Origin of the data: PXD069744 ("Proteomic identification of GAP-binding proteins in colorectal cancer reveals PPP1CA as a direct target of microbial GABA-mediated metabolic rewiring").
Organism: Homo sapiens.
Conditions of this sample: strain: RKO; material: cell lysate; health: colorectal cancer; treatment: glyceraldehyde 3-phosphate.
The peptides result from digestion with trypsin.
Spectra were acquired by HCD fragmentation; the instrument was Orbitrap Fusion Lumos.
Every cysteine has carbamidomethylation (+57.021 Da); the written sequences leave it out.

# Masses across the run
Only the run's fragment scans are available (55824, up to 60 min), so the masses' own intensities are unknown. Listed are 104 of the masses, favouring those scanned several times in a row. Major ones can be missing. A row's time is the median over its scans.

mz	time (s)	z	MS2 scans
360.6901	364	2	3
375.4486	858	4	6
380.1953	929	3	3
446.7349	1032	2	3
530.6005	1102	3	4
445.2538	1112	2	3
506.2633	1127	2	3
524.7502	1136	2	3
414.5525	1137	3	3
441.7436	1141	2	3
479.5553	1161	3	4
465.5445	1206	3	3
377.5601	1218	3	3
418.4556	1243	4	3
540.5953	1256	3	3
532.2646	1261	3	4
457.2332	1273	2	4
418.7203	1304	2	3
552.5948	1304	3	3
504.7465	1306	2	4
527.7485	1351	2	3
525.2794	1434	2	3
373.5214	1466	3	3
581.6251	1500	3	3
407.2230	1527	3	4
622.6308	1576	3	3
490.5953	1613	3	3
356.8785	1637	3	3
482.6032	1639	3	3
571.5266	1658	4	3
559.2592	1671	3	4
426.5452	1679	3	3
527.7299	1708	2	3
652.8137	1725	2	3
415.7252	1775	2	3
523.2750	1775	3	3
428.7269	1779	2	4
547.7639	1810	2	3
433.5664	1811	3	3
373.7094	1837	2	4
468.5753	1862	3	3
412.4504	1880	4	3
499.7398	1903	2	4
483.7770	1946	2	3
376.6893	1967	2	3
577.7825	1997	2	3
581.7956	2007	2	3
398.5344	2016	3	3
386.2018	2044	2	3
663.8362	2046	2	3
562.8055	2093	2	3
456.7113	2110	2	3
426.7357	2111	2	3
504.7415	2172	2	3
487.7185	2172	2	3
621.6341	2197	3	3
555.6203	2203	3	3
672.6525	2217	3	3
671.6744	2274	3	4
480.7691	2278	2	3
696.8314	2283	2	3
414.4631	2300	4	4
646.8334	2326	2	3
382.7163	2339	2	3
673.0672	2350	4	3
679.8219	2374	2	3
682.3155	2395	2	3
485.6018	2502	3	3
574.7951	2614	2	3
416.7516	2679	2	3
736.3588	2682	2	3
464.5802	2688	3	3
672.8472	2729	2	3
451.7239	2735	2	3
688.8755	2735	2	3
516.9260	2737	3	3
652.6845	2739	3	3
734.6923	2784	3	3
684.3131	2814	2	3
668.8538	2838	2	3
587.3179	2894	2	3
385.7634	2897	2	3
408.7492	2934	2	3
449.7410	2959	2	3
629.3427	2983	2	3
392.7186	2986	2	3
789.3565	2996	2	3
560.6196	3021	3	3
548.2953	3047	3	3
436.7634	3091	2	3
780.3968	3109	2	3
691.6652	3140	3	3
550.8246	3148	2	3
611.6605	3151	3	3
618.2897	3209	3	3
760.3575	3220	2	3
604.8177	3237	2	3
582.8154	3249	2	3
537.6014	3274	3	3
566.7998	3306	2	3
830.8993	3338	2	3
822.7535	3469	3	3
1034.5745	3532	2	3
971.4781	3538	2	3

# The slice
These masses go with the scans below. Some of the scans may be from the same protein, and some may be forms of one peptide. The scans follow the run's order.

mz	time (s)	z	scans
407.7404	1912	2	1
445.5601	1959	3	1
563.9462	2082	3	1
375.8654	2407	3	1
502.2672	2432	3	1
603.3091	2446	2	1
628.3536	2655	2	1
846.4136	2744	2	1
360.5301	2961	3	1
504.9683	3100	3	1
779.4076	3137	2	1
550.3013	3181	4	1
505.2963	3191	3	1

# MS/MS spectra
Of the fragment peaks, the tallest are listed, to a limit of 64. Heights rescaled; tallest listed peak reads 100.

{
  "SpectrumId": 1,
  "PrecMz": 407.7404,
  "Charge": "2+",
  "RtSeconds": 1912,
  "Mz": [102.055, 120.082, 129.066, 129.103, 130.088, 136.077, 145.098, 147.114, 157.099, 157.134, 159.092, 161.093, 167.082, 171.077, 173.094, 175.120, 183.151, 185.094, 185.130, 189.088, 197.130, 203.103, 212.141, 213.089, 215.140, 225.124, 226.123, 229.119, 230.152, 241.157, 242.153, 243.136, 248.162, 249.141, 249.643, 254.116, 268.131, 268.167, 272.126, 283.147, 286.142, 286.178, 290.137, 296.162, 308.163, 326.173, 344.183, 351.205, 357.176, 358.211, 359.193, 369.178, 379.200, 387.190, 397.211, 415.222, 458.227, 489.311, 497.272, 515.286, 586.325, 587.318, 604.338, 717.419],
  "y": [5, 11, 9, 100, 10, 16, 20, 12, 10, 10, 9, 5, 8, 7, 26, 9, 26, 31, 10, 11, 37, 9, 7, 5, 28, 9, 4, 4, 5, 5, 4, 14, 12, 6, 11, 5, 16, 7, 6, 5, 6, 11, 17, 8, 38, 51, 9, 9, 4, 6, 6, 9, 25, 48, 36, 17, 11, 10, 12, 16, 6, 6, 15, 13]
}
Best hit: PIDLQTK
How sure: 0.98
Source protein: Exosome complex exonuclease RRP44 (DIS3, Q9Y2L1)
Ions assigned: 147.114 -> y1 | 248.162 -> y2 | 489.311 -> y4 | 604.338 -> y5 | 717.419 -> y6 | 326.173 -> b3 | 129.103 -> y1-H2O | 130.088 -> y1-NH3 | 230.152 -> y2-H2O | 358.211 -> y3-H2O | 359.193 -> y3-NH3 | 586.325 -> y5-H2O | 308.163 -> b3-H2O | 183.151 -> a2 | 458.227 -> int DLQT

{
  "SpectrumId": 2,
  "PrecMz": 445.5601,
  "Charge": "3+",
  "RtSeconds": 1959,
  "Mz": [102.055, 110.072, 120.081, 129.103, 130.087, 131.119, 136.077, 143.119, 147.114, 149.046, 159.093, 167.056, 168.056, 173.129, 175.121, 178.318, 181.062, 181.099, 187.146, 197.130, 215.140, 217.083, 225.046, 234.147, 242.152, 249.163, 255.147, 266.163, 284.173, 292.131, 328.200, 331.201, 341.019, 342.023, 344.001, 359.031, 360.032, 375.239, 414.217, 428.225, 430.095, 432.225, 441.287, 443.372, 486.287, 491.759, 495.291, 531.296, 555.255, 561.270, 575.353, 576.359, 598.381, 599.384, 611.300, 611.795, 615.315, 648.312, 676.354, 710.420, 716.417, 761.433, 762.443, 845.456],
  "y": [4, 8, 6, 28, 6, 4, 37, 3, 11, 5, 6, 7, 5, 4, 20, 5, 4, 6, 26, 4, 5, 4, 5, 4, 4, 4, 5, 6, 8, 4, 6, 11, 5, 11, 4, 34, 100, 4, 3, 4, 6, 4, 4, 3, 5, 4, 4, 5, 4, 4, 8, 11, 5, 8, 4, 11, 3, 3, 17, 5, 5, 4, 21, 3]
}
Best hit: no confident match

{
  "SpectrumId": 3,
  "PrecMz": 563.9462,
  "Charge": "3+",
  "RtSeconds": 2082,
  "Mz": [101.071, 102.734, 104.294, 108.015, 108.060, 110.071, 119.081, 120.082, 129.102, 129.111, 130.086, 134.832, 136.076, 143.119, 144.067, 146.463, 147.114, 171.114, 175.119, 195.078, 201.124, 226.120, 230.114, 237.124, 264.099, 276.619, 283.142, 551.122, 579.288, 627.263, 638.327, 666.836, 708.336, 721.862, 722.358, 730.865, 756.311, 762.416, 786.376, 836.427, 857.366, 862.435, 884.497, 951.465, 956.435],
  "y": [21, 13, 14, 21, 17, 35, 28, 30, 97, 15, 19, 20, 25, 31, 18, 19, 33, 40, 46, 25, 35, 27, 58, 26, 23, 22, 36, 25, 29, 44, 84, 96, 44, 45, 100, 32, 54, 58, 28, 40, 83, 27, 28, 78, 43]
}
Best hit: TQQGPQVDKEQFER
How sure: 0.99
Source protein: Aldehyde dehydrogenase X, mitochondrial (ALDH1B1, P30837)
Ions assigned: 175.119 -> y1 | 226.120 -> y3 2+ | 579.288 -> y4 | 708.336 -> y5 | 836.427 -> y6 | 951.465 -> y7 | 638.327 -> y10 2+ | 666.836 -> y11 2+ | 730.865 -> y12 2+ | 230.114 -> b2 | 721.862 -> y12-H2O 2+ | 786.376 -> y13-NH3 2+ | 722.358 -> b7-NH3 | 283.142 -> int QGP | 101.071 -> immonium Q | 120.082 -> immonium F

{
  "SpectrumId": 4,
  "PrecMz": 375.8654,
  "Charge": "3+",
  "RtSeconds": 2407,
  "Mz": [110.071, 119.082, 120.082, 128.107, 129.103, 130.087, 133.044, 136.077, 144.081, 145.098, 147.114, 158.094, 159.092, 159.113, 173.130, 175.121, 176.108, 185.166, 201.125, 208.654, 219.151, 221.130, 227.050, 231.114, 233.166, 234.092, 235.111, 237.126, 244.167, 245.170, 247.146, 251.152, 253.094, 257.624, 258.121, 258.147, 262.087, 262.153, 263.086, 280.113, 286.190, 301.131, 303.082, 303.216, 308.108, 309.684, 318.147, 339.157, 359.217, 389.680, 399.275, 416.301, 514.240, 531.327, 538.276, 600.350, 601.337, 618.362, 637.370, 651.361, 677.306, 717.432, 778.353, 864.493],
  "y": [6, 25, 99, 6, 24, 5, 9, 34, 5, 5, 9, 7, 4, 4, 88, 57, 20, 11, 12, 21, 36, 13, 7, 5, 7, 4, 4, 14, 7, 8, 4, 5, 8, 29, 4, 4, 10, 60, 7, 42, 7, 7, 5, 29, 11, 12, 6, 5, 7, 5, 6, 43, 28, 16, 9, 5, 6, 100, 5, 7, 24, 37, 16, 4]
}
Best hit: TCFVSDLKR
How sure: 0.99
Source protein: Actin-related protein 10 (ACTR10, Q9NZ32)
Ions assigned: 175.121 -> y1 | 303.216 -> y2 | 416.301 -> y3 | 208.654 -> y3 2+ | 531.327 -> y4 | 618.362 -> y5 | 309.684 -> y5 2+ | 717.432 -> y6 | 359.217 -> y6 2+ | 864.493 -> y7 | 262.087 -> b2 | 158.094 -> y1-NH3 | 286.190 -> y2-NH3 | 399.275 -> y3-NH3 | 600.350 -> y5-H2O | 601.337 -> y5-NH3 | 234.092 -> a2 | 219.151 -> int FV-CO | 247.146 -> int FV | 280.113 -> int CF-CO | 308.108 -> int CF | 120.082 -> immonium F | 133.044 -> immonium C(cam)

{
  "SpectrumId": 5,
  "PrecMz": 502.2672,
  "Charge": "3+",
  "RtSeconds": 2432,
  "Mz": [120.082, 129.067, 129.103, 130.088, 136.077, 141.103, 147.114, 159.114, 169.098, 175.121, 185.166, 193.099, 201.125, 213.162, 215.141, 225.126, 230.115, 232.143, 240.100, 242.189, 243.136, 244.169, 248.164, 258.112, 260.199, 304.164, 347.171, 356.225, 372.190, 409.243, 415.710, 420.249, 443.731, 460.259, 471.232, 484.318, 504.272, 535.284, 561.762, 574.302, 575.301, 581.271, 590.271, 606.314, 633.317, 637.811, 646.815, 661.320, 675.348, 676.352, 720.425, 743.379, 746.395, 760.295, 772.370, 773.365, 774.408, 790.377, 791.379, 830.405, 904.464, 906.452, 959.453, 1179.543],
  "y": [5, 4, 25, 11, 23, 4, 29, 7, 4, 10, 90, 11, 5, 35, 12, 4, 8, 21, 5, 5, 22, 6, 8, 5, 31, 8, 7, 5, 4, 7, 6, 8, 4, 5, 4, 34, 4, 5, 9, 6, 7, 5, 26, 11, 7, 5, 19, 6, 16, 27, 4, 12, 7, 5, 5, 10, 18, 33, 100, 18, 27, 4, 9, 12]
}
Best hit: IVIGYQ(+0.98)SHADTATK
How sure: 0.90
Source protein: Eukaryotic translation initiation factor 4E (EIF4E, P06730)
Ions assigned: 147.114 -> y1 | 248.164 -> y2 | 420.249 -> y4 | 535.284 -> y5 | 606.314 -> y6 | 743.379 -> y7 | 372.190 -> y7 2+ | 830.405 -> y8 | 415.710 -> y8 2+ | 959.453 -> y9 | 561.762 -> y10 2+ | 1179.543 -> y11 | 590.271 -> y11 2+ | 646.815 -> y12 2+ | 213.162 -> b2 | 129.103 -> y1-H2O | 130.088 -> y1-NH3 | 581.271 -> y11-H2O 2+ | 637.811 -> y12-H2O 2+ | 185.166 -> a2 | 136.077 -> immonium Y

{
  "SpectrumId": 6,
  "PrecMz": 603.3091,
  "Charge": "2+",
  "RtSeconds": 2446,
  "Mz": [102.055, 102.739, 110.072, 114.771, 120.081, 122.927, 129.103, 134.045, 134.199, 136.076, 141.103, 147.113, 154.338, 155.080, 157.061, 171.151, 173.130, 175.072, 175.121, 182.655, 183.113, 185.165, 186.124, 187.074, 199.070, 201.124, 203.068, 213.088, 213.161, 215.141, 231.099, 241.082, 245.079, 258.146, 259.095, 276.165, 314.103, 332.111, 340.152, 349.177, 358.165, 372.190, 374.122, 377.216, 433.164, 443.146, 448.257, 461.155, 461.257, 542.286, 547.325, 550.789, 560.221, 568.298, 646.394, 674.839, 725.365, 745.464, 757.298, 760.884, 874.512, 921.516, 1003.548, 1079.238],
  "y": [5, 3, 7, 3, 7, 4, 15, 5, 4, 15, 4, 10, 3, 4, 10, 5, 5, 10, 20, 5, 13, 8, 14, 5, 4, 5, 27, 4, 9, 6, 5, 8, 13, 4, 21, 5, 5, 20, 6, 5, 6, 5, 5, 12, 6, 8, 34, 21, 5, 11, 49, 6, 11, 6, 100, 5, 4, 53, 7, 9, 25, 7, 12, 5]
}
Best hit: SDEEVVVATTR
How sure: 0.99
Source protein: Valine--tRNA ligase (VARS1, P26640)
Ions assigned: 175.121 -> y1 | 276.165 -> y2 | 377.216 -> y3 | 448.257 -> y4 | 547.325 -> y5 | 646.394 -> y6 | 745.464 -> y7 | 874.512 -> y8 | 1003.548 -> y9 | 203.068 -> b2 | 332.111 -> b3 | 461.155 -> b4 | 560.221 -> b5 | 550.789 -> y10-H2O 2+ | 314.103 -> b3-H2O | 443.146 -> b4-H2O | 175.072 -> a2 | 433.164 -> a4 | 231.099 -> int EE-CO | 241.082 -> int EE-H2O | 245.079 -> int DE | 259.095 -> int EE | 340.152 -> int EEV-H2O | 358.165 -> int EEV | 374.122 -> int DEE | 102.055 -> immonium E

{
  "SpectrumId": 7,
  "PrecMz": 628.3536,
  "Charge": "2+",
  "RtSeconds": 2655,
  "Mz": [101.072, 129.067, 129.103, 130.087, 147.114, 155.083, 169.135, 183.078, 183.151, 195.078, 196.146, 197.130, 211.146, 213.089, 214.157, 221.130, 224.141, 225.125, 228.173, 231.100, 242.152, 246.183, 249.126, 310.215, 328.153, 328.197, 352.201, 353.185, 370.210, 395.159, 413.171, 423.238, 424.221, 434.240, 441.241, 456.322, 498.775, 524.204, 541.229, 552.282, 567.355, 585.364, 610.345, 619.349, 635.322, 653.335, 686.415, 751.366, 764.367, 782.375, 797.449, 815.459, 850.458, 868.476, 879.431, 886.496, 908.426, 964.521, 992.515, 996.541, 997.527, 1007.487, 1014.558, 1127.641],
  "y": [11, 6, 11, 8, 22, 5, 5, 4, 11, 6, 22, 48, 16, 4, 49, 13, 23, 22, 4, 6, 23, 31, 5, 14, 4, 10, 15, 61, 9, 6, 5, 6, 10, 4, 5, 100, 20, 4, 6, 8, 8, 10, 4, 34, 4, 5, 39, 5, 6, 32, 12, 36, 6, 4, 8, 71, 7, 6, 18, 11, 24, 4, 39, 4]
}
Best hit: QLQAETEPIVK
How sure: 0.99
Source protein: Eukaryotic translation initiation factor 3 subunit E (EIF3E, P60228)
Ions assigned: 147.114 -> y1 | 246.183 -> y2 | 456.322 -> y4 | 585.364 -> y5 | 686.415 -> y6 | 815.459 -> y7 | 886.496 -> y8 | 1014.558 -> y9 | 1127.641 -> y10 | 242.152 -> b2 | 370.210 -> b3 | 129.103 -> y1-H2O | 130.087 -> y1-NH3 | 228.173 -> y2-H2O | 567.355 -> y5-H2O | 797.449 -> y7-H2O | 996.541 -> y9-H2O | 997.527 -> y9-NH3 | 498.775 -> y9-H2O 2+ | 224.141 -> b2-H2O | 225.125 -> b2-NH3 | 352.201 -> b3-H2O | 353.185 -> b3-NH3 | 423.238 -> b4-H2O | 424.221 -> b4-NH3 | 552.282 -> b5-H2O | 653.335 -> b6-H2O | 782.375 -> b7-H2O | 879.431 -> b8-H2O | 992.515 -> b9-H2O | 101.072 -> a1 | 214.157 -> a2 | 619.349 -> precursor-H2O 2+ | 183.151 -> int PI-CO | 211.146 -> int PI | 213.089 -> int ET-H2O | 231.100 -> int ET | 310.215 -> int PIV | 328.153 -> int TEP | 441.241 -> int TEPI

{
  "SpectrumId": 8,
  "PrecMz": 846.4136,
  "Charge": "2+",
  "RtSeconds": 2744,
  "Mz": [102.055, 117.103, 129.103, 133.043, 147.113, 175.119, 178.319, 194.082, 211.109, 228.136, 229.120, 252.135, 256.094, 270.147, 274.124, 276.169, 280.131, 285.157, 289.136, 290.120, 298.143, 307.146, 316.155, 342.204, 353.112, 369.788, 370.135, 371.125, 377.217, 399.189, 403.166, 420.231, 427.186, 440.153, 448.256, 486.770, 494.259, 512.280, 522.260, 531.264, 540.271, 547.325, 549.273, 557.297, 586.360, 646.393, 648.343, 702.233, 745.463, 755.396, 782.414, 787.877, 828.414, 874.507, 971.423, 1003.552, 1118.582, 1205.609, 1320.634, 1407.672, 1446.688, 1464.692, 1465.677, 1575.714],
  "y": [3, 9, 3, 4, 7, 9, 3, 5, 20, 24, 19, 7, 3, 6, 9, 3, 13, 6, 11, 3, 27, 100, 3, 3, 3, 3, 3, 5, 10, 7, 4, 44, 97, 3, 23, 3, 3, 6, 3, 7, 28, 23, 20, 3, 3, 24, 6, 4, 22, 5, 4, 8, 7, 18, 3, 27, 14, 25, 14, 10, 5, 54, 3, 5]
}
Against scan 6, this peptide measures about 486.21 Da heavier. Shared peaks include scan 6's y2, y3, y4, y5, y6, y7, y8 and y9.
Best hit: VQGSDSDEEVVVATTR
How sure: 0.99
Source protein: Valine--tRNA ligase (VARS1, P26640)
Ions assigned: 175.119 -> y1 | 276.169 -> y2 | 377.217 -> y3 | 448.256 -> y4 | 547.325 -> y5 | 646.393 -> y6 | 745.463 -> y7 | 874.507 -> y8 | 1003.552 -> y9 | 1118.582 -> y10 | 1205.609 -> y11 | 1320.634 -> y12 | 1407.672 -> y13 | 1464.692 -> y14 | 228.136 -> b2 | 285.157 -> b3 | 1446.688 -> y14-H2O | 1575.714 -> y15-NH3 | 787.877 -> y15-H2O 2+ | 211.109 -> b2-NH3 | 229.120 -> int EV | 102.055 -> immonium E

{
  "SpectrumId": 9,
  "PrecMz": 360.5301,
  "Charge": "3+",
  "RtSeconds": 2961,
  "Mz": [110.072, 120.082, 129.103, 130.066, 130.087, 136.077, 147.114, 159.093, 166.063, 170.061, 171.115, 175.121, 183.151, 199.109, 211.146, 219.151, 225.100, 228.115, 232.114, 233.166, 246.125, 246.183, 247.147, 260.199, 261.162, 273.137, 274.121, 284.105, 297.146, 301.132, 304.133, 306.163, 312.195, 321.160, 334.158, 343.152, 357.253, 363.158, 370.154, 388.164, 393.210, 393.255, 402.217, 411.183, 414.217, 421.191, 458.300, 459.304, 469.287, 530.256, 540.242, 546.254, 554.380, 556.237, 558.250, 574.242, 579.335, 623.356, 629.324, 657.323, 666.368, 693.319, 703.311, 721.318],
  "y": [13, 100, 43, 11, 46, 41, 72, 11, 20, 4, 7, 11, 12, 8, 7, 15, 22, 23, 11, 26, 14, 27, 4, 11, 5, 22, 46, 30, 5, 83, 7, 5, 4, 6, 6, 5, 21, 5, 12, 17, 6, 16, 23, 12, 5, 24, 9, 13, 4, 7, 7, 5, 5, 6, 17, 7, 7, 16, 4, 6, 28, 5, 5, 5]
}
Best hit: LYHSWFVK
How sure: 0.99
Source protein: Transmembrane protein 245 (TMEM245, Q9H330)
Ions assigned: 147.114 -> y1 | 246.183 -> y2 | 393.255 -> y3 | 579.335 -> y4 | 666.368 -> y5 | 402.217 -> y6 2+ | 414.217 -> b3 | 129.103 -> y1-H2O | 130.087 -> y1-NH3 | 393.210 -> y6-H2O 2+ | 370.154 -> int YHS-H2O | 388.164 -> int YHS | 411.183 -> int HSW | 421.191 -> int SWF | 558.250 -> int HSWF | 574.242 -> int YHSW | 110.072 -> immonium H | 120.082 -> immonium F | 136.077 -> immonium Y | 159.093 -> immonium W

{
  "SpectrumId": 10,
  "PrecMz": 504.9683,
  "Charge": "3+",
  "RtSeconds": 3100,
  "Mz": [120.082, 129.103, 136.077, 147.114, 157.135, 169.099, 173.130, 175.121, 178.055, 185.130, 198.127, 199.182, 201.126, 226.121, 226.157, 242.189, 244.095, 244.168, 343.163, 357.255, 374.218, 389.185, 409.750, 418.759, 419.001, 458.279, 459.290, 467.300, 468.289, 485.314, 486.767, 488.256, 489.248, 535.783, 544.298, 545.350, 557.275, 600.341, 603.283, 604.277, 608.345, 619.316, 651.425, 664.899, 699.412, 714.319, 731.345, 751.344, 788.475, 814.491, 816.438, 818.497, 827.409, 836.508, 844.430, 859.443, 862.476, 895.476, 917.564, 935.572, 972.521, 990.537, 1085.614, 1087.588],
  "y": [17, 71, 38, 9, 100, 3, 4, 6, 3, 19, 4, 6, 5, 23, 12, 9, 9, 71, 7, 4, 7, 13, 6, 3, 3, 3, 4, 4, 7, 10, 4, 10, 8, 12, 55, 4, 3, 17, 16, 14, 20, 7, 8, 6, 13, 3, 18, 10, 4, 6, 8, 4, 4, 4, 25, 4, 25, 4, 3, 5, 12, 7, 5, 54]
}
Best hit: AIIKPQYVDQIPK
How sure: 0.99
Source protein: ATP-binding cassette sub-family E member 1 (ABCE1, P61221)
Ions assigned: 147.114 -> y1 | 244.168 -> y2 | 357.255 -> y3 | 485.314 -> y4 | 600.341 -> y5 | 699.412 -> y6 | 862.476 -> y7 | 990.537 -> y8 | 1087.588 -> y9 | 544.298 -> y9 2+ | 608.345 -> y10 2+ | 185.130 -> b2 | 651.425 -> b6 | 814.491 -> b7 | 129.103 -> y1-H2O | 226.157 -> y2-H2O | 467.300 -> y4-H2O | 468.289 -> y4-NH3 | 972.521 -> y8-H2O | 486.767 -> y8-H2O 2+ | 535.783 -> y9-NH3 2+ | 157.135 -> a2 | 198.127 -> int PQ-CO | 226.121 -> int PQ | 242.189 -> int IK | 244.095 -> int DQ | 343.163 -> int VDQ | 389.185 -> int PQY | 488.256 -> int PQYV | 603.283 -> int PQYVD | 731.345 -> int PQYVDQ | 136.077 -> immonium Y

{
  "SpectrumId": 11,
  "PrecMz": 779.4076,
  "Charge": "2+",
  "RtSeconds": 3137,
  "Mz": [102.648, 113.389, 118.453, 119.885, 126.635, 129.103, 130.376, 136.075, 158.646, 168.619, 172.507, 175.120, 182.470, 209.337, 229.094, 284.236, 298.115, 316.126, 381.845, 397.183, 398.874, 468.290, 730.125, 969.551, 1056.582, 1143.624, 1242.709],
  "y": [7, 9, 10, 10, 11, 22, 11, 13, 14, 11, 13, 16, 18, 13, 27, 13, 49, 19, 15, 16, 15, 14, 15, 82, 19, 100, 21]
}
Best hit: NNSVSSPLQSLQQR
How sure: 0.90
Source protein: Eukaryotic translation initiation factor 3 subunit E (EIF3E, P60228)
Ions assigned: 175.120 -> y1 | 969.551 -> y8 | 1056.582 -> y9 | 1143.624 -> y10 | 229.094 -> b2 | 316.126 -> b3 | 298.115 -> b3-H2O | 397.183 -> b4-H2O

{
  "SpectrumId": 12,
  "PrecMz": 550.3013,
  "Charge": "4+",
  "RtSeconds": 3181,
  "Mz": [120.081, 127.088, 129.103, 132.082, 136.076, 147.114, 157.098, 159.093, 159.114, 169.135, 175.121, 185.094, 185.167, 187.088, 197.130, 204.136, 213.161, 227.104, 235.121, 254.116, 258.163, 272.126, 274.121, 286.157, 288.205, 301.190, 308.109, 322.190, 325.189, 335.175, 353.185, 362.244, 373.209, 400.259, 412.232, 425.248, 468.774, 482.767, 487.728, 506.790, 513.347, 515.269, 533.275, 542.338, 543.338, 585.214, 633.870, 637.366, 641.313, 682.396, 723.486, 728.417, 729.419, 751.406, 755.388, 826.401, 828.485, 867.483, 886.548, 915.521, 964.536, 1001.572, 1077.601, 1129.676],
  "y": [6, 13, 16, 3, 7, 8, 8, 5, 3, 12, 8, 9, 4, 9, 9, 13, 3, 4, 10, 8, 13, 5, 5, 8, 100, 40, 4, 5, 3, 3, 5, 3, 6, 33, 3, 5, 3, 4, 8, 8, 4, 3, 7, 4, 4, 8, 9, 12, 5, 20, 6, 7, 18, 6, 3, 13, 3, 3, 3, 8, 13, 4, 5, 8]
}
Best hit: LKPDEGGEVPVLNVSYKPQ(+0.98)K
How sure: 0.85
Source protein: ATP-binding cassette sub-family E member 1 (ABCE1, P61221)
Ions assigned: 147.114 -> y1 | 373.209 -> y3 | 751.406 -> y6 | 482.767 -> y8 2+ | 1077.601 -> y9 | 637.366 -> y11 2+ | 425.248 -> y11 3+ | 826.401 -> b8 | 129.103 -> y1-H2O | 136.076 -> immonium Y

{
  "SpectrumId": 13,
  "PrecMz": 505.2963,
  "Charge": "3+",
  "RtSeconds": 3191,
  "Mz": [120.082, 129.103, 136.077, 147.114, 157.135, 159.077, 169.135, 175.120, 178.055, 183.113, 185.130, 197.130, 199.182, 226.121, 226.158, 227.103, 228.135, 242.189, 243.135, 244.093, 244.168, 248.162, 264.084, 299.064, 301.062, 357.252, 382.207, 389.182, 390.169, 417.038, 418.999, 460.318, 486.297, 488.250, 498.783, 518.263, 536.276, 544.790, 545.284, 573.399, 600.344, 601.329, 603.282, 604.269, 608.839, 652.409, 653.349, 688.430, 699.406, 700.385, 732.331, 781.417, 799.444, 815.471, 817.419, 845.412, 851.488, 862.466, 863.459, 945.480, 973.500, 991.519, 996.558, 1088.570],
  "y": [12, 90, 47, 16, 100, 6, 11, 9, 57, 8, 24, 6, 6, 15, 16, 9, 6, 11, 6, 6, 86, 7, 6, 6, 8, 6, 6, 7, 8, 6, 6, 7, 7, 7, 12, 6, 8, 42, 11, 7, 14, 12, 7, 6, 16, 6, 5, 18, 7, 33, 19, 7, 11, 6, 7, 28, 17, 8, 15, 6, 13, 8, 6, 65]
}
Against scan 10, the neutral mass is about 0.98 Da heavier. Recurring here: scan 10's b2, y1, y2, y3, y5, y6 and y7. Moved by the same mass, divided by the ion's charge: scan 10's b6 to 652.409, b7 to 815.471, y8 to 991.519, y9 to 1088.570, y9 2+ to 544.790.
Best hit: AIIKPQ(+0.98)YVDQIPK
How sure: 0.55
Alternatives: AIIKPQYVDQ(+0.98)IPK (0.45)
Source protein: ATP-binding cassette sub-family E member 1 (ABCE1, P61221)
Ions assigned for the leading candidate: 147.114 -> y1 | 244.168 -> y2 | 357.252 -> y3 | 600.344 -> y5 | 699.406 -> y6 | 862.466 -> y7 | 991.519 -> y8 | 1088.570 -> y9 | 544.790 -> y9 2+ | 608.839 -> y10 2+ | 185.130 -> b2 | 652.409 -> b6 | 815.471 -> b7 | 129.103 -> y1-H2O | 226.158 -> y2-H2O | 973.500 -> y8-H2O | 536.276 -> y9-NH3 2+ | 157.135 -> a2 | 227.103 -> int PQ(+0.98) | 242.189 -> int IK | 244.093 -> int DQ | 390.169 -> int PQ(+0.98)Y | 518.263 -> int KPQ(+0.98)Y | 604.269 -> int PQ(+0.98)YVD | 732.331 -> int PQ(+0.98)YVDQ | 136.077 -> immonium Y

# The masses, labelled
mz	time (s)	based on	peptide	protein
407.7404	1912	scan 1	PIDLQTK	DIS3
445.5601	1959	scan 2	unassigned	-
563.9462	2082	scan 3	TQQGPQVDKEQFER	ALDH1B1
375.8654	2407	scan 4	TCFVSDLKR	ACTR10
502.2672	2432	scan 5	IVIGYQ(+0.98)SHADTATK	EIF4E
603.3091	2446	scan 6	SDEEVVVATTR	VARS1
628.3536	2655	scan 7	QLQAETEPIVK	EIF3E
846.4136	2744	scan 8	VQGSDSDEEVVVATTR	VARS1
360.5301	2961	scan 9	LYHSWFVK	TMEM245
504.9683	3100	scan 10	AIIKPQYVDQIPK	ABCE1
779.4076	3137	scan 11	NNSVSSPLQSLQQR	EIF3E
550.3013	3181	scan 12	LKPDEGGEVPVLNVSYKPQ(+0.98)K	ABCE1
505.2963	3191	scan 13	AIIKPQ(+0.98)YVDQIPK (site uncertain)	ABCE1

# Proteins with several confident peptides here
- Scans 6 and 8: 2 peptides of Valine--tRNA ligase (VARS1, P26640). These scans cover residues 522-537 of its 1264 residues.
- Scans 7 and 11: 2 peptides of Eukaryotic translation initiation factor 3 subunit E (EIF3E, P60228). These scans cover residues 83-93 and 198-211 of its 445 residues.
- Scans 10, 12 and 13: 2 peptides of ATP-binding cassette sub-family E member 1 (ABCE1, P61221). These scans cover residues 166-178 and 396-415 of its 599 residues.